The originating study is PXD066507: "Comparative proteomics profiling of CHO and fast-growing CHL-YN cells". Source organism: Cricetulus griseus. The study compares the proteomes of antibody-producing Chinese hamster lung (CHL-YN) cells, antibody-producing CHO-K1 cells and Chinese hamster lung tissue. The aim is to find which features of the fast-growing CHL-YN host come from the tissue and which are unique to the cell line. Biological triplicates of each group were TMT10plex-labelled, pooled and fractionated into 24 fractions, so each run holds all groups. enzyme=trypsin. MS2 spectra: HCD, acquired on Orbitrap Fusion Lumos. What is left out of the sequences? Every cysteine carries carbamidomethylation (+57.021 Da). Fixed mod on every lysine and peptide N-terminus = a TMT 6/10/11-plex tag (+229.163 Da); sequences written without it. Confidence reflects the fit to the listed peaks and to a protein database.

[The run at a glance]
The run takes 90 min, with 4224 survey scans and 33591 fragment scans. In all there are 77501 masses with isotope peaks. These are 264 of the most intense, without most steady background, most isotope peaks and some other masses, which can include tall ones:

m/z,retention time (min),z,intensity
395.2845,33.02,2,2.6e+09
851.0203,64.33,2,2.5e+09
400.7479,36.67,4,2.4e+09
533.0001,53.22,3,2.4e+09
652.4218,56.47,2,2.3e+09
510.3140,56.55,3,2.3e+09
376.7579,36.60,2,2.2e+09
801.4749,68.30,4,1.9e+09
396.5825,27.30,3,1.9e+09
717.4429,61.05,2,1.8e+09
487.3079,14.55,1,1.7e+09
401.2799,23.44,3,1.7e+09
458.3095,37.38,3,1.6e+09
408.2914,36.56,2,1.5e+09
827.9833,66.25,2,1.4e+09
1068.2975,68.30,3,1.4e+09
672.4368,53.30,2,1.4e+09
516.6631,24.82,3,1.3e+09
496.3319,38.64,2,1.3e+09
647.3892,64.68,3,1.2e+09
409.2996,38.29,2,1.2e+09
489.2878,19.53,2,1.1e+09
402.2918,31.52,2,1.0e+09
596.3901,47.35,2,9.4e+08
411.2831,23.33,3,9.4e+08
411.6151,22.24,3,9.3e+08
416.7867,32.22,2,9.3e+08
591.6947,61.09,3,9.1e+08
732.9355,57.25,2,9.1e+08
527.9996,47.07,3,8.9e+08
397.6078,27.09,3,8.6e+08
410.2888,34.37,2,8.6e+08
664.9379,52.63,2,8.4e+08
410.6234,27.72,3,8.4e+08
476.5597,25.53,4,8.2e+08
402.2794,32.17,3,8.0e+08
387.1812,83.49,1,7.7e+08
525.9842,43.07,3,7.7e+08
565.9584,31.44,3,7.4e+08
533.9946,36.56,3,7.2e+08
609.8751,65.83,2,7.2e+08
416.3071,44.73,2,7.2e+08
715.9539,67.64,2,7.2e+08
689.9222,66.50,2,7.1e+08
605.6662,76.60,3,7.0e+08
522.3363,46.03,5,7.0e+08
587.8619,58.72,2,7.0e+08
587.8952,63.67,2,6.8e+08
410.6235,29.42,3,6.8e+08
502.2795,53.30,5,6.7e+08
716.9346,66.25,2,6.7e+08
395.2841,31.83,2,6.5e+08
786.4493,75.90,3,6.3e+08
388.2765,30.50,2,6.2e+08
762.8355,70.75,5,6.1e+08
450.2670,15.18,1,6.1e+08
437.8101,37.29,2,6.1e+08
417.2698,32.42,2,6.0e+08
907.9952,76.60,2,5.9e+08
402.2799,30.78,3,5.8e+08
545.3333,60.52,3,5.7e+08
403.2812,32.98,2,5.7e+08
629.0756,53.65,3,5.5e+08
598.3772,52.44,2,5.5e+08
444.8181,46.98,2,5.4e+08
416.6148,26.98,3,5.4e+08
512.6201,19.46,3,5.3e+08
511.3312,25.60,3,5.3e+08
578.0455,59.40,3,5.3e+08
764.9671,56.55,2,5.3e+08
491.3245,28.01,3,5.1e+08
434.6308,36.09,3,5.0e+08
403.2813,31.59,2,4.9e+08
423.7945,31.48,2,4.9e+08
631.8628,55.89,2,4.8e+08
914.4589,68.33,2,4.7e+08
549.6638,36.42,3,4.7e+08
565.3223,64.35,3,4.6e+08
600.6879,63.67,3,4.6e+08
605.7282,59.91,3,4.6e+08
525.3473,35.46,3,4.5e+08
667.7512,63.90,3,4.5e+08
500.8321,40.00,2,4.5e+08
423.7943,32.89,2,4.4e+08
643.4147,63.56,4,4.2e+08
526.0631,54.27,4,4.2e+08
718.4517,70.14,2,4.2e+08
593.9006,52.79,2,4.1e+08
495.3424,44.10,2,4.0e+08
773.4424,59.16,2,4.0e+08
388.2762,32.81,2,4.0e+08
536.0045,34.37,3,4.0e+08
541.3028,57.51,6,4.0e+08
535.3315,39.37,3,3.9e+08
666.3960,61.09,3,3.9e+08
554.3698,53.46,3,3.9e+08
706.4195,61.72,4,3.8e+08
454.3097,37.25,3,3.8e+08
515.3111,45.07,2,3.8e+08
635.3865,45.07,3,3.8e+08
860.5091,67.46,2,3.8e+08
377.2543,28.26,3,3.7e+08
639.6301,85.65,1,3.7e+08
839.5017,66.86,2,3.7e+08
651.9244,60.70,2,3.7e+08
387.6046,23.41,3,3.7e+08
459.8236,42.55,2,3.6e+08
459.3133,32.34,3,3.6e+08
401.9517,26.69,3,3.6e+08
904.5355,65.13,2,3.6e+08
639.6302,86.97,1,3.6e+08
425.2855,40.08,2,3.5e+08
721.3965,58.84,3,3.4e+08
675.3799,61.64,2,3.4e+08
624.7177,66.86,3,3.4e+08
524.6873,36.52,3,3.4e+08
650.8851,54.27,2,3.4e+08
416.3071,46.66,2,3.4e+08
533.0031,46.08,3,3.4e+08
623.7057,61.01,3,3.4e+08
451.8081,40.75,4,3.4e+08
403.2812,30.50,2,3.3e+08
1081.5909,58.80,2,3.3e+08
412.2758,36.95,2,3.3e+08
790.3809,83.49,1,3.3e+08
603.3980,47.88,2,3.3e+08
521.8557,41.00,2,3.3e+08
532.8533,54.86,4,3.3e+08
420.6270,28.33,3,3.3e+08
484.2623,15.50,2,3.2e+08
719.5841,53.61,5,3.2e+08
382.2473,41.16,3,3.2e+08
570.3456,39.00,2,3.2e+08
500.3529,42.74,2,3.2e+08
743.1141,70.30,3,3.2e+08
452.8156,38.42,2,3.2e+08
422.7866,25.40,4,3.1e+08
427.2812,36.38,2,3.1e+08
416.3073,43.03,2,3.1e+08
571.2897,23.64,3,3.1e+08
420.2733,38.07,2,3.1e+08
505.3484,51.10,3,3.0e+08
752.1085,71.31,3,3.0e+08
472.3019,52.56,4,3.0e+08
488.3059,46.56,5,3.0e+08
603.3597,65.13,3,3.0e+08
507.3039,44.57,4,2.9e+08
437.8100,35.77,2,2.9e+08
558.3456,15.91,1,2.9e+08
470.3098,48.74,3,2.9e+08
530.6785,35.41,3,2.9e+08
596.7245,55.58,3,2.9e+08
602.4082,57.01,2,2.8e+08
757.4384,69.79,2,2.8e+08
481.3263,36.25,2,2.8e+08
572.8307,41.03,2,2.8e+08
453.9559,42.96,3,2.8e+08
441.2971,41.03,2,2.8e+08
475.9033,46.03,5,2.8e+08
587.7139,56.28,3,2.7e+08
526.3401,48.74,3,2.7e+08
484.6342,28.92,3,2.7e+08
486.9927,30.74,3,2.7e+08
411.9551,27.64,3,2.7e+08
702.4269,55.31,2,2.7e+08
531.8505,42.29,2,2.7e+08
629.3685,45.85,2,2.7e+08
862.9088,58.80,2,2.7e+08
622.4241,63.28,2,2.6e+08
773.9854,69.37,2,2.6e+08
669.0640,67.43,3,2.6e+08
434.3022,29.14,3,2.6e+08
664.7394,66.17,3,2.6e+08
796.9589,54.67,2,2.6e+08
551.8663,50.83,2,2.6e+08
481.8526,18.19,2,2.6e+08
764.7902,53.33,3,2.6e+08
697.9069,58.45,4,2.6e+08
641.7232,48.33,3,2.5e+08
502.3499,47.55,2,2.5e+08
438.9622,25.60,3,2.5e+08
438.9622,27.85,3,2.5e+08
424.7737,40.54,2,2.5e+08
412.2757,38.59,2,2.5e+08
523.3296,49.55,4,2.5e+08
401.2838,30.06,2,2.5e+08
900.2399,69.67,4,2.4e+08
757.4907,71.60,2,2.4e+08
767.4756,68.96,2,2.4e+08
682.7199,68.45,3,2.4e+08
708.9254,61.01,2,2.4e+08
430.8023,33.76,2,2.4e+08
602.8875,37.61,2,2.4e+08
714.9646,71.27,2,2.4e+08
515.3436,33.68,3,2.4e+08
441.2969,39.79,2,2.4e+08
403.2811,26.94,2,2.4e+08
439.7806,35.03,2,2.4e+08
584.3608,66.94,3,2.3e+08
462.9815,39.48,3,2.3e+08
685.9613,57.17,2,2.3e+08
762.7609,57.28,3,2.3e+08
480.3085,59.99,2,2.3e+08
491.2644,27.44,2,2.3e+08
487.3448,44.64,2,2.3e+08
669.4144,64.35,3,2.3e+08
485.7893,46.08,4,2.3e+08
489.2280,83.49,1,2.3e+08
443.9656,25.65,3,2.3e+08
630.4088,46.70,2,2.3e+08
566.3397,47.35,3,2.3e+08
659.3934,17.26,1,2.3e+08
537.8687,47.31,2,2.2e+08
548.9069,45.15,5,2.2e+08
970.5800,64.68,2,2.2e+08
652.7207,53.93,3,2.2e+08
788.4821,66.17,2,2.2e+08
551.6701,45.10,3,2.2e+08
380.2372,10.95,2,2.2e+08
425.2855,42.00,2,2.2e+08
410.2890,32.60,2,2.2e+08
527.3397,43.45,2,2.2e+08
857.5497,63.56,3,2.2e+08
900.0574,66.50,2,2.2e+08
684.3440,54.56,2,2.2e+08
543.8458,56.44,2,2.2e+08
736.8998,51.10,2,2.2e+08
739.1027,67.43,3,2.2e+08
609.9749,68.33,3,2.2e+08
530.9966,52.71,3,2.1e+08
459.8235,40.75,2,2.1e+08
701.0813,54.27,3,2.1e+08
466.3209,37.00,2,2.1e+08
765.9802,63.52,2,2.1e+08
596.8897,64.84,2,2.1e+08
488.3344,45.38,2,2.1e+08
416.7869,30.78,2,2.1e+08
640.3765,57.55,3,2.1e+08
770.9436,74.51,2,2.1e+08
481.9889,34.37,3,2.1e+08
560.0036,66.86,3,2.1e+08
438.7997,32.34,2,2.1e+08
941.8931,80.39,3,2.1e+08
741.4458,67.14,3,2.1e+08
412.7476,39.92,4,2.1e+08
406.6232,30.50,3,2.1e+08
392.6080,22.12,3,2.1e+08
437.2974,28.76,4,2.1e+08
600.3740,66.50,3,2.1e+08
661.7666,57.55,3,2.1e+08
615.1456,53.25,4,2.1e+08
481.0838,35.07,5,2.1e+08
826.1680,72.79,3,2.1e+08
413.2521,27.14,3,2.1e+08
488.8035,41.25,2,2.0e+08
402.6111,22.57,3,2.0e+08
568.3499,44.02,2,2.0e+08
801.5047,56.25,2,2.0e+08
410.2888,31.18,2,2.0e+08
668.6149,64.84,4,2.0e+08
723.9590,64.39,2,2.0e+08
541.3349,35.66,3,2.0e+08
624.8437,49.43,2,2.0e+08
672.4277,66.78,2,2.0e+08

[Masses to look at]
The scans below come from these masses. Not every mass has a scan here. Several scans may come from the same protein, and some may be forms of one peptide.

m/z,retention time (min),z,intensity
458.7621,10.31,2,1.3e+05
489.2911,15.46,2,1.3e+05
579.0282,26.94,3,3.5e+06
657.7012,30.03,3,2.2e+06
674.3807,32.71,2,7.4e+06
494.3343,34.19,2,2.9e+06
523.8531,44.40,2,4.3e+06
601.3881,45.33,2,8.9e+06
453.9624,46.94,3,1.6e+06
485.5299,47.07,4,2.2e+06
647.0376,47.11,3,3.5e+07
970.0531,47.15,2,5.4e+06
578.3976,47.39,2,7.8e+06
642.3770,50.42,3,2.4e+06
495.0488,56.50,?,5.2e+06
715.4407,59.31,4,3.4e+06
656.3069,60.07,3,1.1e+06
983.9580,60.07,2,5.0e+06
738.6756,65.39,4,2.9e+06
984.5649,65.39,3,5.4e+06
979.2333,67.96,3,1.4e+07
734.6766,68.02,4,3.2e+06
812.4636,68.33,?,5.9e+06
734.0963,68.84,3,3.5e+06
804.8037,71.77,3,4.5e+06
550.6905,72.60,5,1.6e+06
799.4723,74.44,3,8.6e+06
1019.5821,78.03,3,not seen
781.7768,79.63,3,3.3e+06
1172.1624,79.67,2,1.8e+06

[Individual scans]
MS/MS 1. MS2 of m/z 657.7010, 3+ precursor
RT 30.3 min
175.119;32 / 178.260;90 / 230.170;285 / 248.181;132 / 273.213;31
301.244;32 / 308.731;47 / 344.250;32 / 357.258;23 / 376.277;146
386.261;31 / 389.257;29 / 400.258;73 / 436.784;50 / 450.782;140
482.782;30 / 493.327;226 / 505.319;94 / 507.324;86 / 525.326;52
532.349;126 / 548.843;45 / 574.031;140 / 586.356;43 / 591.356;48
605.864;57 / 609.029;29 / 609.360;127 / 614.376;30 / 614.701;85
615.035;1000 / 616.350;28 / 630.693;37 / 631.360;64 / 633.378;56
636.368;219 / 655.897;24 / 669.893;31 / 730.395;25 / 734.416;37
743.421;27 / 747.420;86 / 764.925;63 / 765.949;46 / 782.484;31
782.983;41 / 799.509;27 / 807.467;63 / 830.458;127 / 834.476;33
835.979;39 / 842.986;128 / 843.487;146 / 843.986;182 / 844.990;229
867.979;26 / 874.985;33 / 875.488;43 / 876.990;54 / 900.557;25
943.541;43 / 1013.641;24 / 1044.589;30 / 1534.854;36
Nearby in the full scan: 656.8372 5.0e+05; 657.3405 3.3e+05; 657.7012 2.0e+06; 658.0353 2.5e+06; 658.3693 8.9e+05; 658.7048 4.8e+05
Peak assignments:
m/z 376.28: y1
m/z 505.32: y2
m/z 633.38: y3
m/z 747.42: y4
m/z 482.78: b4²⁺
m/z 616.35: y3-NH3
m/z 730.40: y4-NH3
m/z 830.46: y5-CH4SO
m/z 943.54: y6-CH4SO
m/z 1044.59: y7-CH4SO
m/z 799.51: b3-CH4SO
m/z 900.56: b4-CH4SO
m/z 1013.64: b5-CH4SO
m/z 636.37: precursor-CH4SO³⁺
m/z 230.17: intact tag
Candidate: M[Oxidation]KETIM[Oxidation]NQEK
Estimated probability: 90%

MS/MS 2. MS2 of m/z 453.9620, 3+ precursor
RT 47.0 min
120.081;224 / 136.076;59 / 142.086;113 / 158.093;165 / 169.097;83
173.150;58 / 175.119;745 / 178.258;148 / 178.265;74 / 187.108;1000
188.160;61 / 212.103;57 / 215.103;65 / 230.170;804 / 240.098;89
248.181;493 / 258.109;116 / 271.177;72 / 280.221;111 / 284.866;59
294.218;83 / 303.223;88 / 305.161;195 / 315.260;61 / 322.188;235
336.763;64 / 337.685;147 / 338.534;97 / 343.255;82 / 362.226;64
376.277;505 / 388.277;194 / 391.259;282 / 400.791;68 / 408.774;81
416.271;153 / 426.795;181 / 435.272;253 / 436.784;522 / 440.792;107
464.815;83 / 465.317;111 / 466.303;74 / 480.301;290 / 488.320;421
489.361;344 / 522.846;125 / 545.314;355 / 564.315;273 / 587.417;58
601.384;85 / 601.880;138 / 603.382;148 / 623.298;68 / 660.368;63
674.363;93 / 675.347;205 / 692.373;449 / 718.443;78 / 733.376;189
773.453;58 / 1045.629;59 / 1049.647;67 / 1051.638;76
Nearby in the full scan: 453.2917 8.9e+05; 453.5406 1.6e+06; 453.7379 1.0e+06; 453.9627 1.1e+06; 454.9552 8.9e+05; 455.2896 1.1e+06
Peak assignments:
m/z 175.12: y1
m/z 488.32: y4
m/z 660.37: y6
m/z 773.45: y7
m/z 294.22: b1²⁺
m/z 436.78: b4²⁺
m/z 480.30: b5²⁺
m/z 158.09: y1-NH3
m/z 271.18: y2-NH3
m/z 230.17: intact tag
Candidate: KLGN[Deamidated]SLLR
Estimated probability: 98%

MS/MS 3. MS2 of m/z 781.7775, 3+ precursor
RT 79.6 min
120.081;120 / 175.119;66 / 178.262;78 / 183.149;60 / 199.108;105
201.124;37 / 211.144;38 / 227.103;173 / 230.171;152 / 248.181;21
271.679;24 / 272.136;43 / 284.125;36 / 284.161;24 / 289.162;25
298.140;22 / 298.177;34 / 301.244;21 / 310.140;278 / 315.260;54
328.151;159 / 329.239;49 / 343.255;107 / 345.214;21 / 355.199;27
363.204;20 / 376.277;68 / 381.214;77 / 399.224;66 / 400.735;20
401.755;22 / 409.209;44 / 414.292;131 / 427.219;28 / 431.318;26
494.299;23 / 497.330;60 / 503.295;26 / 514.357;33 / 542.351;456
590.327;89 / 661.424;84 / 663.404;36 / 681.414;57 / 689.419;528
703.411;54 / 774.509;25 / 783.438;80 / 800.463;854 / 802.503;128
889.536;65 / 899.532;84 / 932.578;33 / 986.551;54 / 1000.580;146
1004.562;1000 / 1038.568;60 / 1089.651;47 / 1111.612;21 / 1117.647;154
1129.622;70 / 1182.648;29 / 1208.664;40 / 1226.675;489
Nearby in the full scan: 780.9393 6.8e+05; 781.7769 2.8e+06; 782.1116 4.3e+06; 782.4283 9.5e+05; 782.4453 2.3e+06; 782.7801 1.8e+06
Peak assignments:
m/z 175.12: y1
m/z 289.16: y2
m/z 503.30: y4
m/z 590.33: y5
m/z 703.41: y6
m/z 800.46: y7
m/z 400.74: y7²⁺
m/z 899.53: y8
m/z 1000.58: y9
m/z 1129.62: y10
m/z 1226.68: y11
m/z 343.26: b1
m/z 414.29: b2
m/z 542.35: b3
m/z 689.42: b4
m/z 802.50: b5
m/z 889.54: b6
m/z 1004.56: b7
m/z 1117.65: b8
m/z 272.14: y2-NH3
m/z 783.44: y7-NH3
m/z 1111.61: y10-H2O
m/z 1208.66: y11-H2O
m/z 986.55: b7-H2O
m/z 315.26: a1
m/z 514.36: a3
m/z 661.42: a4
m/z 774.51: a5
m/z 1089.65: a8
m/z 183.15: internal IP-CO
m/z 199.11: internal PE-CO
m/z 201.12: internal LS
m/z 211.14: internal IP
m/z 227.10: internal PE
m/z 298.18: internal TVP
m/z 310.14: internal PET-H2O
m/z 328.15: internal PET
m/z 399.22: internal PLST
m/z 427.22: internal PETV
m/z 120.08: F immonium
m/z 230.17: intact tag
Candidate: IAQFLSDIPETVPLSTINR
Estimated probability: 99%

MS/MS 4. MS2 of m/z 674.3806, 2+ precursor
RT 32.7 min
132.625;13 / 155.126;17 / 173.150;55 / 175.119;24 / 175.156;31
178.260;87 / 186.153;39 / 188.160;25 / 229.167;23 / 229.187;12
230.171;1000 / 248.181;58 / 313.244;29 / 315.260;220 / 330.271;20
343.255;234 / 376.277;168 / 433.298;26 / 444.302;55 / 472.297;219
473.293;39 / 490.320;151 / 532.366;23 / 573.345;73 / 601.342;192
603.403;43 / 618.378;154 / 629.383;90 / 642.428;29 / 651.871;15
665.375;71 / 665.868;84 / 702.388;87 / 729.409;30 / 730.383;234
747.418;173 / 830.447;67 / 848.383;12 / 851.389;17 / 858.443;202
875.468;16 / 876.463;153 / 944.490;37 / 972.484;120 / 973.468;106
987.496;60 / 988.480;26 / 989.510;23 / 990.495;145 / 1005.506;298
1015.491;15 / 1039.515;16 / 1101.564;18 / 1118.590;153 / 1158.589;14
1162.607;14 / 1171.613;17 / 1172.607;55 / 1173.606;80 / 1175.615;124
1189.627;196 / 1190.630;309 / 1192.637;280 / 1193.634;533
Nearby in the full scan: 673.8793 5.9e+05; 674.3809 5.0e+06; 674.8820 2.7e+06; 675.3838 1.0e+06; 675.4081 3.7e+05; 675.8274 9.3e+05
Peak assignments:
m/z 376.28: y1
m/z 490.32: y2
m/z 618.38: y3
m/z 747.42: y4
m/z 876.46: y5
m/z 1005.51: y6
m/z 343.26: b1
m/z 472.30: b2
m/z 601.34: b3
m/z 730.38: b4
m/z 858.44: b5
m/z 972.48: b6
m/z 473.29: y2-NH3
m/z 729.41: y4-H2O
m/z 987.50: y6-H2O
m/z 988.48: y6-NH3
m/z 315.26: a1
m/z 444.30: a2
m/z 573.35: a3
m/z 702.39: a4
m/z 830.45: a5
m/z 944.49: a6
m/z 665.38: precursor-H2O²⁺
m/z 665.87: precursor-NH3²⁺
m/z 230.17: intact tag
Candidate: IEEEQNK
Estimated probability: 99%

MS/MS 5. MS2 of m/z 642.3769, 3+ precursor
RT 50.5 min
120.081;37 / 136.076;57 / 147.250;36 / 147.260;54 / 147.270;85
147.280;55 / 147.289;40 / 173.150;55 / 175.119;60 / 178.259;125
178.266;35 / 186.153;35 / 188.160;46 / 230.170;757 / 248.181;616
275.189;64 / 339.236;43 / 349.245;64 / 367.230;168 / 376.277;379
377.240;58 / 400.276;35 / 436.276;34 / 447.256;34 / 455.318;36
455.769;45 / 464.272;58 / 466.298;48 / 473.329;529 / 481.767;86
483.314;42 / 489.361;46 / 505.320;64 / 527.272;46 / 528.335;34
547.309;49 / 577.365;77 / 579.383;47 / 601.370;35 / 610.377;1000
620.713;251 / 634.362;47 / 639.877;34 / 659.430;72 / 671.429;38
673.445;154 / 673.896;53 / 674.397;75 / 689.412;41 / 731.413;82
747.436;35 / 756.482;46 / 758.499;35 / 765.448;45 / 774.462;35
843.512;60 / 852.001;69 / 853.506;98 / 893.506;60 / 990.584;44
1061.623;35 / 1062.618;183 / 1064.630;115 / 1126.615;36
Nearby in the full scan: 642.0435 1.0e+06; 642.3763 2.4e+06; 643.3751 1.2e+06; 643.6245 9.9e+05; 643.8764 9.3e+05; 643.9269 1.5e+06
Peak assignments:
m/z 376.28: y1
m/z 473.33: y2
m/z 659.43: y4
m/z 758.50: y5
m/z 367.23: b1
m/z 577.37: b3
m/z 765.45: b5
m/z 893.51: b6
m/z 447.26: b6²⁺
m/z 527.27: b7²⁺
m/z 455.32: y2-H2O
m/z 747.44: b5-H2O
m/z 339.24: a1
m/z 230.17: intact tag
Candidate: HPLSTQCLVSVPK via the M+1 peak
Estimated probability: 99%

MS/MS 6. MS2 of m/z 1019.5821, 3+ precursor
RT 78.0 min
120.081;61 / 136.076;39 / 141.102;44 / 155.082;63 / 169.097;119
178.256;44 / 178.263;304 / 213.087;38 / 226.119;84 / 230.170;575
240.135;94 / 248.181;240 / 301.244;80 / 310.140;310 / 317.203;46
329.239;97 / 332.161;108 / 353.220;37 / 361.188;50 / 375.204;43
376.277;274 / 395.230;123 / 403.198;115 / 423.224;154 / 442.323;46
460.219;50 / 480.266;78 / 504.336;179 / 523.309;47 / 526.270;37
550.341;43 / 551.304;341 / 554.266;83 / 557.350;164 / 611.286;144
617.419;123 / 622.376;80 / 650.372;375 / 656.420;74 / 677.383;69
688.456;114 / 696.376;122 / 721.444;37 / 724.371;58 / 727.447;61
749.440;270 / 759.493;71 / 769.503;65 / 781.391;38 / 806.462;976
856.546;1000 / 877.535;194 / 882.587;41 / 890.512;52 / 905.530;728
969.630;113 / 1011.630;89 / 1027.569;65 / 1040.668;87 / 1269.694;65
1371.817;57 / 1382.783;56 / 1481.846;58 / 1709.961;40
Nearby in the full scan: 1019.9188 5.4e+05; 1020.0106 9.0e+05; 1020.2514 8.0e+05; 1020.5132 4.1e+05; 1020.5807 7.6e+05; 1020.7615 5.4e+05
Peak assignments:
m/z 376.28: y1
m/z 504.34: y2
m/z 617.42: y3
m/z 688.46: y4
m/z 759.49: y5
m/z 856.55: y6
m/z 969.63: y7
m/z 1040.67: y8
m/z 1371.82: y11
m/z 317.20: b1
m/z 480.27: b2
m/z 551.30: b3
m/z 650.37: b4
m/z 749.44: b5
m/z 806.46: b6
m/z 905.53: b7
m/z 523.31: a3
m/z 622.38: a4
m/z 721.44: a5
m/z 877.54: a7
m/z 141.10: internal PA-CO
m/z 155.08: internal GP
m/z 169.10: internal PA
m/z 213.09: internal PD
m/z 226.12: internal GPA
m/z 240.14: internal PAA
m/z 310.14: internal PPD
m/z 332.16: internal PAY
m/z 353.22: internal VGVP
m/z 403.20: internal PAYA
m/z 423.22: internal PPDI
m/z 554.27: internal PPDIM
m/z 611.29: internal PPDIMG
m/z 136.08: Y immonium
m/z 230.17: intact tag
Candidate: SYAVVGVPPDIMGIGPAYAIPAALQK
Estimated probability: 99%

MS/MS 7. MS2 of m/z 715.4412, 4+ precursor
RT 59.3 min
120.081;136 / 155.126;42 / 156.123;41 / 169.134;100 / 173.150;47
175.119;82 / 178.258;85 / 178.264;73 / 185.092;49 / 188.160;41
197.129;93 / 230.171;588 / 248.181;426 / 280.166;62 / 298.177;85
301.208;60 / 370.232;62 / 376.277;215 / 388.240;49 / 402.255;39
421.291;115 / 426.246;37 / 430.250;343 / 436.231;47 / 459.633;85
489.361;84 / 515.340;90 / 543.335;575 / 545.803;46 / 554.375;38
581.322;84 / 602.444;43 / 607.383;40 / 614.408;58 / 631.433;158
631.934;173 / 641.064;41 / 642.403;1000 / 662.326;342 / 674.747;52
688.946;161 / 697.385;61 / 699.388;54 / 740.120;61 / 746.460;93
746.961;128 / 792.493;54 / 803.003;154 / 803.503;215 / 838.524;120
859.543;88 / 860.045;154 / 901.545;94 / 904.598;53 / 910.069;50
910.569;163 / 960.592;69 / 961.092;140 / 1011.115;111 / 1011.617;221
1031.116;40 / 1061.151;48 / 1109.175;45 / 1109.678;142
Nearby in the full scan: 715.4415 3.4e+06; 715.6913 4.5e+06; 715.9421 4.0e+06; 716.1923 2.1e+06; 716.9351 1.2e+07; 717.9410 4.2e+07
Peak assignments:
m/z 376.28: y1
m/z 904.60: y4
m/z 631.43: y5²⁺
m/z 421.29: y5³⁺
m/z 688.95: y6²⁺
m/z 459.63: y6³⁺
m/z 746.46: y7²⁺
m/z 803.00: y8²⁺
m/z 859.54: y9²⁺
m/z 910.07: y10²⁺
m/z 960.59: y11²⁺
m/z 1011.12: y12²⁺
m/z 1109.18: y14²⁺
m/z 301.21: b1
m/z 430.25: b2
m/z 543.34: b3
m/z 642.40: b4
m/z 838.52: b6
m/z 402.26: a2
m/z 515.34: a3
m/z 614.41: a4
m/z 169.13: internal VP-CO
m/z 197.13: internal VP
m/z 280.17: internal PVT-H2O
m/z 298.18: internal PVT
m/z 230.17: intact tag
m/z 631.93: y5²⁺ iso1
m/z 746.96: y7²⁺ iso1
m/z 803.50: y8²⁺ iso1
m/z 860.05: y9²⁺ iso1
m/z 961.09: y11²⁺ iso1
m/z 1011.62: y12²⁺ iso1
Candidate: AEIVPVTTTILDDKGNKK
Estimated probability: 99%

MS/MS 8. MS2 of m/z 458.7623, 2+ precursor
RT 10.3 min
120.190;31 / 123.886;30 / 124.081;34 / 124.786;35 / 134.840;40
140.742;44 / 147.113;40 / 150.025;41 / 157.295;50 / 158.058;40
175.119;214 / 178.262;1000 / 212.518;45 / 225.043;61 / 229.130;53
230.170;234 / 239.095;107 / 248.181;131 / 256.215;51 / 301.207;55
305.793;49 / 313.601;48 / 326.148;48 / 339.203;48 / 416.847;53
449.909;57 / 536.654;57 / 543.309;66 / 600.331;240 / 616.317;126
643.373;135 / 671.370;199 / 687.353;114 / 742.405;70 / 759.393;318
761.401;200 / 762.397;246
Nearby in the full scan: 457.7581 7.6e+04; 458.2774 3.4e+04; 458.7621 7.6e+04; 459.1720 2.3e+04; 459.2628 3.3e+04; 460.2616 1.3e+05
Peak assignments:
m/z 175.12: y1
m/z 616.32: y8
m/z 301.21: b1
m/z 543.31: b5
m/z 600.33: b6
m/z 671.37: b7
m/z 742.41: b8
m/z 229.13: y2-NH3
m/z 643.37: a7
m/z 230.17: intact tag
Candidate: AAGGGGAAR
Estimated probability: 70%

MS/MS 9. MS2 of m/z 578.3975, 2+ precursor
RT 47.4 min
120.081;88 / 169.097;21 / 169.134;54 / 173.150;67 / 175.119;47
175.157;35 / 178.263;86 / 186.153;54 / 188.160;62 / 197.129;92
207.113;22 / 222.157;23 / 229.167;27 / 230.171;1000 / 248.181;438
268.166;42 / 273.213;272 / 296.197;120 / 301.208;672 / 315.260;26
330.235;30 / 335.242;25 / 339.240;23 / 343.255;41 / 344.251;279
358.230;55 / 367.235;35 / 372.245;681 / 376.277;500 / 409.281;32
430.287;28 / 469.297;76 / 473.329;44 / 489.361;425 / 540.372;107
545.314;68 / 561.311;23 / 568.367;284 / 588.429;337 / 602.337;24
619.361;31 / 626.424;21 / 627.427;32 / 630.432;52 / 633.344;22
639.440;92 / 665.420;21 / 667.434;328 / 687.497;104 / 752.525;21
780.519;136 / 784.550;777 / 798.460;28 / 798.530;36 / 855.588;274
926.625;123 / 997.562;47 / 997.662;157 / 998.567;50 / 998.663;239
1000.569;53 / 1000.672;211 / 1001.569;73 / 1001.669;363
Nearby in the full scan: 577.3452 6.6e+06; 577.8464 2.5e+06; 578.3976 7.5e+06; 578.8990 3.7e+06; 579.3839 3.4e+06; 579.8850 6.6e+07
Peak assignments:
m/z 376.28: y1
m/z 489.36: y2
m/z 588.43: y3
m/z 687.50: y4
m/z 344.25: y4²⁺
m/z 784.55: y5
m/z 855.59: y6
m/z 301.21: b1
m/z 372.25: b2
m/z 469.30: b3
m/z 568.37: b4
m/z 667.43: b5
m/z 780.52: b6
m/z 273.21: a1
m/z 540.37: a4
m/z 639.44: a5
m/z 752.53: a6
m/z 169.10: internal AP
m/z 169.13: internal PV-CO
m/z 197.13: internal PV
m/z 268.17: internal APV
m/z 296.20: internal PVV
m/z 367.24: internal APVV
m/z 409.28: internal PVVL
m/z 230.17: intact tag
Candidate: AAPVVLK
Estimated probability: 99%

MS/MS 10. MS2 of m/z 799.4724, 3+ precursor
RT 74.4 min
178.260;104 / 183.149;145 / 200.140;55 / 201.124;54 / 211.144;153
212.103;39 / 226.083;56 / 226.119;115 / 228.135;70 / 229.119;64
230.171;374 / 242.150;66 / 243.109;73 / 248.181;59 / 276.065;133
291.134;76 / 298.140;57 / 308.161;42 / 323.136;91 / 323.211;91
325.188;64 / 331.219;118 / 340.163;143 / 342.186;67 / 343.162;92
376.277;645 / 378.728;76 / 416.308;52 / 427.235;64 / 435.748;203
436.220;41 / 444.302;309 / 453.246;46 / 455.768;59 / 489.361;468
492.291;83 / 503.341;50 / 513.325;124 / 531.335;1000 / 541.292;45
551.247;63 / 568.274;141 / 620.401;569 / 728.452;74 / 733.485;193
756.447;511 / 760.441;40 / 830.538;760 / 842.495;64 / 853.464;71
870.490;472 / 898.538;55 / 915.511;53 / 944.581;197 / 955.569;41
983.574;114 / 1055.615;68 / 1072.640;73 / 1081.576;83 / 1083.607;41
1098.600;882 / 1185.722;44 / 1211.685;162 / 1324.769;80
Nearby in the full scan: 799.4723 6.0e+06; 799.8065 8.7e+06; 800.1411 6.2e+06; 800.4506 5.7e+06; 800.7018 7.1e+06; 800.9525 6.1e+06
Peak assignments:
m/z 376.28: y1
m/z 489.36: y2
m/z 620.40: y3
m/z 733.49: y4
m/z 830.54: y5
m/z 944.58: y6
m/z 1072.64: y7
m/z 1185.72: y8
m/z 331.22: b1
m/z 444.30: b2
m/z 531.34: b3
m/z 756.45: b5
m/z 870.49: b6
m/z 983.57: b7
m/z 1098.60: b8
m/z 1211.69: b9
m/z 1324.77: b10
m/z 1055.62: y7-NH3
m/z 513.33: b3-H2O
m/z 853.46: b6-NH3
m/z 1081.58: b8-NH3
m/z 416.31: a2
m/z 503.34: a3
m/z 728.45: a5
m/z 842.50: a6
m/z 183.15: internal PL-CO
m/z 200.14: internal NI-CO
m/z 201.12: internal IS
m/z 211.14: internal PL
m/z 212.10: internal NP
m/z 226.12: internal PQ
m/z 228.14: internal NI
m/z 229.12: internal ID
m/z 242.15: internal LQ
m/z 243.11: internal QN
m/z 325.19: internal NPL
m/z 340.16: internal PQN
m/z 342.19: internal PLM
m/z 343.16: internal NID
m/z 453.25: internal PQNI
m/z 568.27: internal PQNID
m/z 230.17: intact tag
Candidate: TISPQNIDILQNPLMIK
Estimated probability: 99%

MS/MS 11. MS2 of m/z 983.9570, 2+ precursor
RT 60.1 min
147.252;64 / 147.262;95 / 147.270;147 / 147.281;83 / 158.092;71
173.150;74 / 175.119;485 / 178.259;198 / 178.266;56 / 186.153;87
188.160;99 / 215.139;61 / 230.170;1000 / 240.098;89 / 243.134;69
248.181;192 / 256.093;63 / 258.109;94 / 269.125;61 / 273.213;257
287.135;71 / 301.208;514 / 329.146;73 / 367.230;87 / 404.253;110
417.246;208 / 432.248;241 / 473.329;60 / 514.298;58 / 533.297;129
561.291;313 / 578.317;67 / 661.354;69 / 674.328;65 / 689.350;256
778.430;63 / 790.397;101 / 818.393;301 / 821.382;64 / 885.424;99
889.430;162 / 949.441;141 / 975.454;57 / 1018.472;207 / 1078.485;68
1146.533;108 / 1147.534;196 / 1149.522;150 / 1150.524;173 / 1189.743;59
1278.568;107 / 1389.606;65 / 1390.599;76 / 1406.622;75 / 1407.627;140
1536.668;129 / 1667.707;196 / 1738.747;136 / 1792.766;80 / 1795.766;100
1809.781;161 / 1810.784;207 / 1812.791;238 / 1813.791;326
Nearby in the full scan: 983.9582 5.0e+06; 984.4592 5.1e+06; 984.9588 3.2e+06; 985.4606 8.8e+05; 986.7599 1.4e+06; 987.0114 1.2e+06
Peak assignments:
m/z 175.12: y1
m/z 417.25: y3
m/z 821.38: y7
m/z 949.44: y8
m/z 1078.49: y9
m/z 1149.52: y10
m/z 1278.57: y11
m/z 1406.62: y12
m/z 301.21: b1
m/z 432.25: b2
m/z 561.29: b3
m/z 689.35: b4
m/z 818.39: b5
m/z 889.43: b6
m/z 1018.47: b7
m/z 1146.53: b8
m/z 158.09: y1-NH3
m/z 287.14: y2-NH3
m/z 1389.61: y12-NH3
m/z 273.21: a1
m/z 404.25: a2
m/z 533.30: a3
m/z 661.35: a4
m/z 790.40: a5
m/z 215.14: internal EL-CO
m/z 240.10: internal EQ-H2O
m/z 243.13: internal EL
m/z 258.11: internal EQ
m/z 329.15: internal QEA
m/z 230.17: intact tag
m/z 1150.52: y10 iso1
m/z 1390.60: y12-NH3 iso1
Candidate: AMEQEAEQMGSELER
Estimated probability: 99%

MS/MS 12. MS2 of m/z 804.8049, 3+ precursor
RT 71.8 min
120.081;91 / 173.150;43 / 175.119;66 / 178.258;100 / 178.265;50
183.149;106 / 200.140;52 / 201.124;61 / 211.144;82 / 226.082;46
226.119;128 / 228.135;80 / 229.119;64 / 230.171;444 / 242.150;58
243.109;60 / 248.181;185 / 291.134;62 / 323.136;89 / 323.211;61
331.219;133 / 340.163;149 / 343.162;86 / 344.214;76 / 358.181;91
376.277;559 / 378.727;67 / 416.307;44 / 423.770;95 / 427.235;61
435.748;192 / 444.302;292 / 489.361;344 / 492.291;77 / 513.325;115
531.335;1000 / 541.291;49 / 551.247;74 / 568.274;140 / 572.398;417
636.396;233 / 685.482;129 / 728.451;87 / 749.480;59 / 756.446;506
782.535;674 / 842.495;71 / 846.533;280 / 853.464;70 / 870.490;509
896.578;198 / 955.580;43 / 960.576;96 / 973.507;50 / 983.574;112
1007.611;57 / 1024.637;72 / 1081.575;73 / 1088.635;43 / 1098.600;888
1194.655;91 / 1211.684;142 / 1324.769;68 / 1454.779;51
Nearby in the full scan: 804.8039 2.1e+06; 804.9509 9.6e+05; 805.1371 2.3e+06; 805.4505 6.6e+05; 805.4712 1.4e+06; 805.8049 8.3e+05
Relative to scan 10, the neutral mass is about 16.00 Da heavier. The peaks in common include scan 10's b5, b6, b7, b8, b9, b10, y1 and y2. Shifted by that mass: that scan's y3 to 636.40, y4 to 749.48, y5 to 846.53, y6 to 960.58, y7 to 1088.64.
Peak assignments:
m/z 376.28: y1
m/z 489.36: y2
m/z 636.40: y3
m/z 749.48: y4
m/z 846.53: y5
m/z 423.77: y5²⁺
m/z 960.58: y6
m/z 1088.64: y7
m/z 331.22: b1
m/z 444.30: b2
m/z 531.34: b3
m/z 756.45: b5
m/z 870.49: b6
m/z 983.57: b7
m/z 1098.60: b8
m/z 1211.68: b9
m/z 1324.77: b10
m/z 572.40: y3-CH4SO
m/z 685.48: y4-CH4SO
m/z 782.54: y5-CH4SO
m/z 896.58: y6-CH4SO
m/z 1024.64: y7-CH4SO
m/z 513.33: b3-H2O
m/z 853.46: b6-NH3
m/z 1081.58: b8-NH3
m/z 1194.66: b9-NH3
m/z 416.31: a2
m/z 728.45: a5
m/z 842.50: a6
m/z 955.58: a7
m/z 183.15: internal PL-CO
m/z 200.14: internal NI-CO
m/z 201.12: internal IS
m/z 211.14: internal PL
m/z 226.12: internal PQ
m/z 228.14: internal NI
m/z 229.12: internal ID
m/z 242.15: internal LQ
m/z 243.11: internal QN
m/z 340.16: internal PQN
m/z 343.16: internal NID
m/z 358.18: internal PLM[Oxidation]
m/z 568.27: internal PQNID
m/z 230.17: intact tag
Candidate: TISPQNIDILQNPLM[Oxidation]IK
Estimated probability: 99%

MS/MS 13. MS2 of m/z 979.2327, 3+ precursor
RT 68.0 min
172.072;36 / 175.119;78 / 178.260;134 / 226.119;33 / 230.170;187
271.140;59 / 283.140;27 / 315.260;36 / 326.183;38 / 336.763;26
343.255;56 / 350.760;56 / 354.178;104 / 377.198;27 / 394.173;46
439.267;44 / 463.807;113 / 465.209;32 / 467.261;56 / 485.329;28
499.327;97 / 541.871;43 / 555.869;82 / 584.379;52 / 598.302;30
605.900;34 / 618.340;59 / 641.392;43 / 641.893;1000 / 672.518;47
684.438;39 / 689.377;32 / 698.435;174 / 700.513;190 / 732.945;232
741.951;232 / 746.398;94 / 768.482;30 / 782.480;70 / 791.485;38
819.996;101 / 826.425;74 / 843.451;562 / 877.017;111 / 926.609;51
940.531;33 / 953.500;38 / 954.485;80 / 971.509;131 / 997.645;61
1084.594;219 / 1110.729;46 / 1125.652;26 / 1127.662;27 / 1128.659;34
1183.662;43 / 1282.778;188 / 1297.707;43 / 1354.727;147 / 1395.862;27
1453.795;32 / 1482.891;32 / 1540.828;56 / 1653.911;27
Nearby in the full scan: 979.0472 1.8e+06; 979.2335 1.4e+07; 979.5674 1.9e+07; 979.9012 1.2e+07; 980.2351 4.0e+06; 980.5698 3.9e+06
Peak assignments:
m/z 175.12: y1
m/z 377.20: y3
m/z 618.34: y6
m/z 689.38: y7
m/z 746.40: y8
m/z 843.45: y9
m/z 971.51: y10
m/z 1084.59: y11
m/z 1183.66: y12
m/z 1297.71: y13
m/z 1354.73: y14
m/z 1453.80: y15
m/z 1540.83: y16
m/z 1653.91: y17
m/z 343.26: b1
m/z 700.51: b2
m/z 350.76: b2²⁺
m/z 926.61: b4
m/z 463.81: b4²⁺
m/z 997.65: b5
m/z 499.33: b5²⁺
m/z 1110.73: b6
m/z 555.87: b6²⁺
m/z 584.38: b7²⁺
m/z 1282.78: b8
m/z 641.89: b8²⁺
m/z 1395.86: b9
m/z 698.44: b9²⁺
m/z 1482.89: b10
m/z 741.95: b10²⁺
m/z 791.49: b11²⁺
m/z 820.00: b12²⁺
m/z 877.02: b13²⁺
m/z 826.43: y9-NH3
m/z 954.49: y10-NH3
m/z 732.95: b10-H2O²⁺
m/z 782.48: b11-H2O²⁺
m/z 315.26: a1
m/z 672.52: a2
m/z 172.07: internal GN
m/z 226.12: internal QP
m/z 271.14: internal VGN
m/z 283.14: internal QPG
m/z 354.18: internal QPGA
m/z 467.26: internal PGAGAI
m/z 230.17: intact tag
Candidate: LKPEALGDISVGNVLQPGAGAIMAR
Estimated probability: 99%

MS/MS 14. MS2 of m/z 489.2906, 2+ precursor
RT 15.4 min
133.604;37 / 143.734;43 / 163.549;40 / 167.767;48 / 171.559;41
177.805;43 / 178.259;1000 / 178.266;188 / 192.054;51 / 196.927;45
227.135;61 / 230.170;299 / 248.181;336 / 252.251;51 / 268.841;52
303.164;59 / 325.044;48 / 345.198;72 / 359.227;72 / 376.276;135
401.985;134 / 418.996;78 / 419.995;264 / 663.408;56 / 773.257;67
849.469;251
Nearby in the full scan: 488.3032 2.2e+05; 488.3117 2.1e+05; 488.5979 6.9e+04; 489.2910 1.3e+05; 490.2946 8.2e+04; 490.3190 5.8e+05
Peak assignments: none
Candidate: no reliable match

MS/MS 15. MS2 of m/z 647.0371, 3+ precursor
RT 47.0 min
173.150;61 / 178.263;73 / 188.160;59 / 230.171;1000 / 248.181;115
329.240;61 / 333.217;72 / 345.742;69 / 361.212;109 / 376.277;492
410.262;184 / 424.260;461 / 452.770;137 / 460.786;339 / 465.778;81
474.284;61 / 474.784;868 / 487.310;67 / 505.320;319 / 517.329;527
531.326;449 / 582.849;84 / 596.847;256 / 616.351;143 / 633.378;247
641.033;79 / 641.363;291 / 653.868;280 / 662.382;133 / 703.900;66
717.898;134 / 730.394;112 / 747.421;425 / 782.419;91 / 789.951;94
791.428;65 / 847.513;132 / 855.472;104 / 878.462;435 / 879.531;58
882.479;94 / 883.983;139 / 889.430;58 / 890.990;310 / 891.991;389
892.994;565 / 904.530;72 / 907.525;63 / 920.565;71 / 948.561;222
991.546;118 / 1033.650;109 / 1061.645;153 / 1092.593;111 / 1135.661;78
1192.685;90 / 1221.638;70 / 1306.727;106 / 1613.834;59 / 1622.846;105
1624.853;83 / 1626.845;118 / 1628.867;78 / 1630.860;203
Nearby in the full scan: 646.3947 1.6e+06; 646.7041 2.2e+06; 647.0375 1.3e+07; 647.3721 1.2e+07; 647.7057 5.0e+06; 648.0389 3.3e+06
Compared with scan 1, the neutral mass is about 31.99 Da lighter. Recurring here: that scan's y1, y2, y3 and y4.
Peak assignments:
m/z 376.28: y1
m/z 505.32: y2
m/z 633.38: y3
m/z 747.42: y4
m/z 878.46: y5
m/z 991.55: y6
m/z 1092.59: y7
m/z 1221.64: y8
m/z 789.95: y9²⁺
m/z 361.21: b1
m/z 847.51: b3
m/z 424.26: b3²⁺
m/z 948.56: b4
m/z 474.78: b4²⁺
m/z 1061.65: b5
m/z 531.33: b5²⁺
m/z 1192.69: b6
m/z 596.85: b6²⁺
m/z 1306.73: b7
m/z 653.87: b7²⁺
m/z 717.90: b8²⁺
m/z 782.42: b9²⁺
m/z 487.31: y2-H2O
m/z 616.35: y3-NH3
m/z 730.39: y4-NH3
m/z 465.78: b4-H2O²⁺
m/z 333.22: a1
m/z 920.57: a4
m/z 1033.65: a5
m/z 641.03: precursor-H2O³⁺
m/z 641.36: precursor-NH3³⁺
m/z 230.17: intact tag
Candidate: MKETIMNQEK
Estimated probability: 99%

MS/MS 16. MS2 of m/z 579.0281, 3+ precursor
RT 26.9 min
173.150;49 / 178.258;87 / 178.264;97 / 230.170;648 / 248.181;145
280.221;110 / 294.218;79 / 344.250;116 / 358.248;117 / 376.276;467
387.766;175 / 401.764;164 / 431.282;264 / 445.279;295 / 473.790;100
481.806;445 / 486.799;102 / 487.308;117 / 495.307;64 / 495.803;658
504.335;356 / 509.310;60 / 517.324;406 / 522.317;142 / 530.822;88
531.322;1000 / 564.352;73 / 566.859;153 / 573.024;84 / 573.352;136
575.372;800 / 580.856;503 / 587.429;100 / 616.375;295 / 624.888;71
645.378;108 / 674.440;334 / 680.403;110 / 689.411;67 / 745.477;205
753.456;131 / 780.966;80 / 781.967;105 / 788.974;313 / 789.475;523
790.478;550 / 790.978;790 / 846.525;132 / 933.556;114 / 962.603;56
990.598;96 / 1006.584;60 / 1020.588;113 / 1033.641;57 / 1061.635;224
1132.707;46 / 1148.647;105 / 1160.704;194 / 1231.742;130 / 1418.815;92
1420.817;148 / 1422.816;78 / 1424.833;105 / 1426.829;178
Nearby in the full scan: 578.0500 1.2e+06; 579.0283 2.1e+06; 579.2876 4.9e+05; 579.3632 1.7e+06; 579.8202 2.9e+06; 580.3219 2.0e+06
Peak assignments:
m/z 376.28: y1
m/z 504.34: y2
m/z 575.37: y3
m/z 674.44: y4
m/z 745.48: y5
m/z 846.53: y6
m/z 933.56: y7
m/z 1020.59: y8
m/z 1148.65: y9
m/z 587.43: b1
m/z 294.22: b1²⁺
m/z 358.25: b2²⁺
m/z 401.76: b3²⁺
m/z 445.28: b4²⁺
m/z 990.60: b5
m/z 495.80: b5²⁺
m/z 1061.64: b6
m/z 531.32: b6²⁺
m/z 1160.70: b7
m/z 580.86: b7²⁺
m/z 1231.74: b8
m/z 616.38: b8²⁺
m/z 680.40: b9²⁺
m/z 487.31: y2-NH3
m/z 486.80: b5-H2O²⁺
m/z 522.32: b6-H2O²⁺
m/z 962.60: a5
m/z 1033.64: a6
m/z 1132.71: a7
m/z 573.02: precursor-H2O³⁺
m/z 573.35: precursor-NH3³⁺
m/z 230.17: intact tag
Candidate: KQSSTAVAQK
Estimated probability: 99%

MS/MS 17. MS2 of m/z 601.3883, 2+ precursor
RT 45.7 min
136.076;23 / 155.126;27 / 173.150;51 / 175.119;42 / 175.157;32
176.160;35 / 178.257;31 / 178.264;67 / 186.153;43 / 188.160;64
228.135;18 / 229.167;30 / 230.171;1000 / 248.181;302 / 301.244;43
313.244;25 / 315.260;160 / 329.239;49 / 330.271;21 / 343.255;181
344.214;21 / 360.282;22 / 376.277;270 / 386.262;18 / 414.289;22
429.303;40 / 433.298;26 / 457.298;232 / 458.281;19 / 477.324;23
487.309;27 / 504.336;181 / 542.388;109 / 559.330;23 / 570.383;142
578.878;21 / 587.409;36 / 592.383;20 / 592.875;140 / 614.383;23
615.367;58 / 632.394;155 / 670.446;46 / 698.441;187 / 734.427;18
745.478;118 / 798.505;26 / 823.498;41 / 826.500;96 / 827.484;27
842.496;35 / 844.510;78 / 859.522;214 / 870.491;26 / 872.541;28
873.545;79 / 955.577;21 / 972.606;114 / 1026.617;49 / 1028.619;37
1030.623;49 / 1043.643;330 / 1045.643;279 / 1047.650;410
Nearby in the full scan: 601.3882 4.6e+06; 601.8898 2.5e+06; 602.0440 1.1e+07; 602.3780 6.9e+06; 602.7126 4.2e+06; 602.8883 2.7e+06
Peak assignments:
m/z 376.28: y1
m/z 504.34: y2
m/z 632.39: y3
m/z 745.48: y4
m/z 873.55: y6
m/z 329.24: b1
m/z 386.26: b2
m/z 457.30: b3
m/z 570.38: b4
m/z 698.44: b5
m/z 826.50: b6
m/z 487.31: y2-NH3
m/z 614.38: y3-H2O
m/z 615.37: y3-NH3
m/z 301.24: a1
m/z 429.30: a3
m/z 542.39: a4
m/z 670.45: a5
m/z 798.51: a6
m/z 592.38: precursor-H2O²⁺
m/z 592.88: precursor-NH3²⁺
m/z 230.17: intact tag
Candidate: VGALQQK
Estimated probability: 98%

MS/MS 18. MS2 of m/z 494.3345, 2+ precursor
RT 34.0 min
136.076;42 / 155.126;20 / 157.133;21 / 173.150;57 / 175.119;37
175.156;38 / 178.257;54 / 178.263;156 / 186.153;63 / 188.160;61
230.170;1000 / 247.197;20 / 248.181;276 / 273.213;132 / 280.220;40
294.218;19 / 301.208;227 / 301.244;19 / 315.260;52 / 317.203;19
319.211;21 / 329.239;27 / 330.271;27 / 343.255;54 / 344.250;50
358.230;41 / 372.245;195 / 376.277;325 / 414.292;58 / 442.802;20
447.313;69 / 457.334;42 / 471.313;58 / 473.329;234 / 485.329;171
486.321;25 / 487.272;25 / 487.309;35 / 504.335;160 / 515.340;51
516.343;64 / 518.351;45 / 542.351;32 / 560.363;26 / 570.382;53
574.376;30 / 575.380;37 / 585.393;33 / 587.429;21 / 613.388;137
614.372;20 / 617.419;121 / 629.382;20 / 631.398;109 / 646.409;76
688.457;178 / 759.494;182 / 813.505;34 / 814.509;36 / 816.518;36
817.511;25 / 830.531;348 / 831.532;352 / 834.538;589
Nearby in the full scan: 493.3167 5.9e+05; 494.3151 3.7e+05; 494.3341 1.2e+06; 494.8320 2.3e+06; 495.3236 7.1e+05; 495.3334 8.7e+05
Peak assignments: none
Candidate: no confident match

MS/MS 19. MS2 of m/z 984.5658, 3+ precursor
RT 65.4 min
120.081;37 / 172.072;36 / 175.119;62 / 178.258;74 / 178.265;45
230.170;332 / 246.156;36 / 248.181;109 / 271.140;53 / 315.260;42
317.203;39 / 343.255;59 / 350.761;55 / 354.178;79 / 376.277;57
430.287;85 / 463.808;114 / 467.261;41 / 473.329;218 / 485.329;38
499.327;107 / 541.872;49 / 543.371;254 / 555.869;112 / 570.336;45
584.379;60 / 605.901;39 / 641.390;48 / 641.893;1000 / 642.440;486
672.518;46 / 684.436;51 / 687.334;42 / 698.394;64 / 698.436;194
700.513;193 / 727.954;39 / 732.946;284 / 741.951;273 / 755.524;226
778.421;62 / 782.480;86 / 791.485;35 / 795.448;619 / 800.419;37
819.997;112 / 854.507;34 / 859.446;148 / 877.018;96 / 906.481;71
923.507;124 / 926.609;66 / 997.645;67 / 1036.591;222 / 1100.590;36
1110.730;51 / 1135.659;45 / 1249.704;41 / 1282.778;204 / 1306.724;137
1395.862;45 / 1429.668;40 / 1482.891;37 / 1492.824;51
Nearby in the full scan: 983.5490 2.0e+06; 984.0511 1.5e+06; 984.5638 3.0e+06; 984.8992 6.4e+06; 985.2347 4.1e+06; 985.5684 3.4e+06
Relative to scan 13, the neutral mass is about 16.00 Da heavier. Recurring here: scan 13's b9, b9²⁺, b10, b10²⁺, b11²⁺, b12²⁺, b13²⁺ and y1. Shifted by that mass: that scan's y9 to 859.45, y11 to 1100.59.
Peak assignments:
m/z 175.12: y1
m/z 246.16: y2
m/z 859.45: y9
m/z 1100.59: y11
m/z 343.26: b1
m/z 700.51: b2
m/z 350.76: b2²⁺
m/z 926.61: b4
m/z 463.81: b4²⁺
m/z 997.65: b5
m/z 499.33: b5²⁺
m/z 1110.73: b6
m/z 555.87: b6²⁺
m/z 584.38: b7²⁺
m/z 1282.78: b8
m/z 641.89: b8²⁺
m/z 1395.86: b9
m/z 698.44: b9²⁺
m/z 1482.89: b10
m/z 741.95: b10²⁺
m/z 791.49: b11²⁺
m/z 820.00: b12²⁺
m/z 877.02: b13²⁺
m/z 570.34: y6-CH4SO
m/z 698.39: y8-CH4SO
m/z 795.45: y9-CH4SO
m/z 923.51: y10-CH4SO
m/z 1036.59: y11-CH4SO
m/z 1135.66: y12-CH4SO
m/z 1249.70: y13-CH4SO
m/z 1306.72: y14-CH4SO
m/z 1492.82: y16-CH4SO
m/z 732.95: b10-H2O²⁺
m/z 782.48: b11-H2O²⁺
m/z 315.26: a1
m/z 672.52: a2
m/z 172.07: internal GN
m/z 271.14: internal VGN
m/z 354.18: internal QPGA
m/z 467.26: internal PGAGAI
m/z 230.17: intact tag
Candidate: LKPEALGDISVGNVLQPGAGAIM[Oxidation]AR
Estimated probability: 99%

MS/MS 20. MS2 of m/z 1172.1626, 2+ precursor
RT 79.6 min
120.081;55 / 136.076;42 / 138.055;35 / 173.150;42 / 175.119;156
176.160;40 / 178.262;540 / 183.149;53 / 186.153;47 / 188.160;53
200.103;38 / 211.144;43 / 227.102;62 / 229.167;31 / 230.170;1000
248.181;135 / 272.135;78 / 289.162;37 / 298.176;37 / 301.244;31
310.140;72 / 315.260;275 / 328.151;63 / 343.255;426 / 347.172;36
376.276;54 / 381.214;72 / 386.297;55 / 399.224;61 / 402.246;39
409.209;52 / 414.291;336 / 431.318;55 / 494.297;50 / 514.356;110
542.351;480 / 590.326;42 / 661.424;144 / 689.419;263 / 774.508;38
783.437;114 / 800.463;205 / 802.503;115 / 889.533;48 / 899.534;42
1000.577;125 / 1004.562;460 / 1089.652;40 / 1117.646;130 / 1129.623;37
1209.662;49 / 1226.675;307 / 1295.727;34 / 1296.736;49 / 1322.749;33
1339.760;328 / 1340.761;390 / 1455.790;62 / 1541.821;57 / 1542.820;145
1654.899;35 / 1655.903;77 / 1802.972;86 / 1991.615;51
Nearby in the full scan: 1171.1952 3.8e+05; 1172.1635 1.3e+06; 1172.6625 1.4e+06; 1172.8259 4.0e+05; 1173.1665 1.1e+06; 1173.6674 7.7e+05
The same neutral mass as scan 3, at another charge and at about the same time. The peaks in common include that scan's y1, y2, y5, y7, y8, y9, y10 and y11.
Peak assignments:
m/z 175.12: y1
m/z 289.16: y2
m/z 402.25: y3
m/z 590.33: y5
m/z 800.46: y7
m/z 899.53: y8
m/z 1000.58: y9
m/z 1129.62: y10
m/z 1226.68: y11
m/z 1339.76: y12
m/z 1541.82: y14
m/z 1654.90: y15
m/z 343.26: b1
m/z 414.29: b2
m/z 542.35: b3
m/z 689.42: b4
m/z 802.50: b5
m/z 889.53: b6
m/z 1004.56: b7
m/z 1117.65: b8
m/z 272.14: y2-NH3
m/z 783.44: y7-NH3
m/z 315.26: a1
m/z 386.30: a2
m/z 514.36: a3
m/z 661.42: a4
m/z 774.51: a5
m/z 1089.65: a8
m/z 183.15: internal IP-CO
m/z 200.10: internal AQ
m/z 211.14: internal IP
m/z 227.10: internal PE
m/z 298.18: internal TVP
m/z 310.14: internal PET-H2O
m/z 328.15: internal PET
m/z 347.17: internal AQF
m/z 399.22: internal PLST
m/z 120.08: F immonium
m/z 230.17: intact tag
m/z 1340.76: y12 iso1
Candidate: IAQFLSDIPETVPLSTINR
Estimated probability: 99%

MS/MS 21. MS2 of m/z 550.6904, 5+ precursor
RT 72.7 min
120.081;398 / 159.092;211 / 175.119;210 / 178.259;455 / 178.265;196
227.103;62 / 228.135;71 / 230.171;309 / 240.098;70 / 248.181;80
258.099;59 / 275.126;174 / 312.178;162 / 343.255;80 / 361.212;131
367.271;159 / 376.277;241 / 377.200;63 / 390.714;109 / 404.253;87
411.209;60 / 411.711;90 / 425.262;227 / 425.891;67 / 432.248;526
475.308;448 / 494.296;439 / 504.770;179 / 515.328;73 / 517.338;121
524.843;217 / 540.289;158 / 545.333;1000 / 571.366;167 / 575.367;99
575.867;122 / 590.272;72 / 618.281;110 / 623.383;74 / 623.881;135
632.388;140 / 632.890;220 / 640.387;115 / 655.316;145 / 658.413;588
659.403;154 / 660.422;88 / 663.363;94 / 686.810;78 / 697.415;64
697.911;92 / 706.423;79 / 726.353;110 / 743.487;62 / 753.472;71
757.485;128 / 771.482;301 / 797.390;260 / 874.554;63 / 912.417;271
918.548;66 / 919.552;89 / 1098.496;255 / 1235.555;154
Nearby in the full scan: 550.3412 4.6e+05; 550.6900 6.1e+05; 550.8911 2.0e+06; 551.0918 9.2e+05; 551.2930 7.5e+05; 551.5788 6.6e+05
Peak assignments:
m/z 175.12: y1
m/z 312.18: y2
m/z 425.26: y3
m/z 540.29: y4
m/z 655.32: y5
m/z 726.35: y6
m/z 797.39: y7
m/z 912.42: y8
m/z 1098.50: y9
m/z 1235.56: y10
m/z 618.28: y10²⁺
m/z 686.81: y11²⁺
m/z 361.21: b1
m/z 432.25: b2
m/z 545.33: b3
m/z 658.41: b4
m/z 757.49: b5
m/z 404.25: a2
m/z 517.34: a3
m/z 228.14: internal VQ
m/z 275.13: internal HH
m/z 159.09: W immonium
m/z 230.17: intact tag
Candidate: MALLVQELLHHHWDAADDIHR
Estimated probability: 99%

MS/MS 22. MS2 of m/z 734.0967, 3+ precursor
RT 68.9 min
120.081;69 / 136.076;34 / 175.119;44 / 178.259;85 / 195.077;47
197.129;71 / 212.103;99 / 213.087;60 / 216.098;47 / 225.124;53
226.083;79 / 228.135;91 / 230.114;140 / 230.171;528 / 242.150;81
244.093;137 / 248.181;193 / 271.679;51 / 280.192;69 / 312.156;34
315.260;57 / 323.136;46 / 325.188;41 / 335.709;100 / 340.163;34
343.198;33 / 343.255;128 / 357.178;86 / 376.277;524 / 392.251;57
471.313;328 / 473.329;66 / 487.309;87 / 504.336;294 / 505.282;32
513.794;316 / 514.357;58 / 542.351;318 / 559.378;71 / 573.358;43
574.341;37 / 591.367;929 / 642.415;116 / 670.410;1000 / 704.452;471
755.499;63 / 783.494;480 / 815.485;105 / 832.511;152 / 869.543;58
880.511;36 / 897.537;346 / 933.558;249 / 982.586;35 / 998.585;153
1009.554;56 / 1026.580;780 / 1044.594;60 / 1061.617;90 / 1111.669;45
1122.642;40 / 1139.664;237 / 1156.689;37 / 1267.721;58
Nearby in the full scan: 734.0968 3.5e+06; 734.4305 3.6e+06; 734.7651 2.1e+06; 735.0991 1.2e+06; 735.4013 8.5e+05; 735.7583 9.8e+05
Peak assignments:
m/z 376.28: y1
m/z 504.34: y2
m/z 591.37: y3
m/z 704.45: y4
m/z 832.51: y5
m/z 933.56: y6
m/z 1061.62: y7
m/z 343.26: b1
m/z 471.31: b2
m/z 542.35: b3
m/z 670.41: b4
m/z 783.49: b5
m/z 897.54: b6
m/z 1026.58: b7
m/z 1139.66: b8
m/z 1267.72: b9
m/z 487.31: y2-NH3
m/z 573.36: y3-H2O
m/z 574.34: y3-NH3
m/z 815.49: y5-NH3
m/z 1044.59: y7-NH3
m/z 1156.69: y8-H2O
m/z 880.51: b6-NH3
m/z 1009.55: b7-NH3
m/z 1122.64: b8-NH3
m/z 315.26: a1
m/z 514.36: a3
m/z 642.42: a4
m/z 755.50: a5
m/z 869.54: a6
m/z 998.59: a7
m/z 1111.67: a8
m/z 212.10: internal QT-H2O
m/z 216.10: internal SQ
m/z 226.08: internal NE-H2O
m/z 228.14: internal LN
m/z 230.11: internal QT
m/z 242.15: internal QL
m/z 244.09: internal NE
m/z 325.19: internal LQT-H2O
m/z 343.20: internal LQT
m/z 357.18: internal LNE
m/z 230.17: intact tag
Candidate: LQAQLNELQTQLSQK
Estimated probability: 99%

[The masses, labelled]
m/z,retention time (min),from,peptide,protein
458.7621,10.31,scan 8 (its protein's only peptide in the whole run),AAGGGGAAR (uncertain),"Potassium channel tetramerisation domain containing 2 (A0A8C2N3M6), if the peptide is right (rests on one peptide)"
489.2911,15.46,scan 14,unknown,-
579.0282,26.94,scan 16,KQSSTAVAQK,Nuclear mitotic apparatus protein 1 (A0A8C2MUW6)
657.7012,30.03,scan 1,M[Oxidation]KETIM[Oxidation]NQEK,Transcription factor BTF3 (G3I0G1)
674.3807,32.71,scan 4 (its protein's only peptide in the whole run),IEEEQNK,Zcrb1 (rests on one peptide)
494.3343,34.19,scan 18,unknown,-
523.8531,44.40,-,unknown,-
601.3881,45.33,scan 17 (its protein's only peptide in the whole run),VGALQQK,MAX gene-associated protein (G3H0Z4) (rests on one peptide)
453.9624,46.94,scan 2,KLGN[Deamidated]SLLR,Nuclear mitotic apparatus protein 1 (A0A8C2MUW6)
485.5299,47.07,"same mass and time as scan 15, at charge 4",MKETIMNQEK,Transcription factor BTF3 (G3I0G1)
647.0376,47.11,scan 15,MKETIMNQEK,Transcription factor BTF3 (G3I0G1)
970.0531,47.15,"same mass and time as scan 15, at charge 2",MKETIMNQEK,Transcription factor BTF3 (G3I0G1)
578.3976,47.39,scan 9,AAPVVLK,Nuclear mitotic apparatus protein 1 (A0A8C2MUW6)
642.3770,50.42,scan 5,HPLSTQCLVSVPK via the M+1 peak,Nuclear mitotic apparatus protein 1 (A0A8C2MUW6)
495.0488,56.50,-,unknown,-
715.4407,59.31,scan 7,AEIVPVTTTILDDKGNKK,"3-ketoacyl-CoA thiolase B, peroxisomal (G3HQV4)"
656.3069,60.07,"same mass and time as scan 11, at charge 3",AMEQEAEQMGSELER,Nuclear mitotic apparatus protein 1 (A0A8C2MUW6)
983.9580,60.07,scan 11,AMEQEAEQMGSELER,Nuclear mitotic apparatus protein 1 (A0A8C2MUW6)
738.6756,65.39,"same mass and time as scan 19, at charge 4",LKPEALGDISVGNVLQPGAGAIM[Oxidation]AR,"3-ketoacyl-CoA thiolase B, peroxisomal (G3HQV4)"
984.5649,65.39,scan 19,LKPEALGDISVGNVLQPGAGAIM[Oxidation]AR,"3-ketoacyl-CoA thiolase B, peroxisomal (G3HQV4)"
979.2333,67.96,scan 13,LKPEALGDISVGNVLQPGAGAIMAR,"3-ketoacyl-CoA thiolase B, peroxisomal (G3HQV4)"
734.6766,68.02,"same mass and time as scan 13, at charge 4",LKPEALGDISVGNVLQPGAGAIMAR,"3-ketoacyl-CoA thiolase B, peroxisomal (G3HQV4)"
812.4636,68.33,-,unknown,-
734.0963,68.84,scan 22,LQAQLNELQTQLSQK,Nuclear mitotic apparatus protein 1 (A0A8C2MUW6)
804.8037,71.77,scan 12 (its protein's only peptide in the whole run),TISPQNIDILQNPLM[Oxidation]IK,Naga (rests on one peptide)
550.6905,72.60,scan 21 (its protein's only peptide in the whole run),MALLVQELLHHHWDAADDIHR,Sra1 (rests on one peptide)
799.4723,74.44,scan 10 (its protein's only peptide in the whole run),TISPQNIDILQNPLMIK,Naga (rests on one peptide)
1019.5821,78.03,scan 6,SYAVVGVPPDIMGIGPAYAIPAALQK,"3-ketoacyl-CoA thiolase B, peroxisomal (G3HQV4)"
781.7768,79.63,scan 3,IAQFLSDIPETVPLSTINR,"3-ketoacyl-CoA thiolase B, peroxisomal (G3HQV4)"
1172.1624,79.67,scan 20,IAQFLSDIPETVPLSTINR,"3-ketoacyl-CoA thiolase B, peroxisomal (G3HQV4)"

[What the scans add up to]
- Scans 2, 5, 9, 11, 16 and 22: 6 peptides of Nuclear mitotic apparatus protein 1 (A0A8C2MUW6). These scans cover residues 74-86, 959-973, 1589-1603, 2023-2032, 2034-2040 and 2058-2065 of its 2110 residues.
- Scans 3, 6, 7, 13, 19 and 20: 4 peptides of 3-ketoacyl-CoA thiolase B, peroxisomal (I79_013210, G3HQV4). These scans cover residues 26-69, 169-186 and 254-279 of its 372 residues.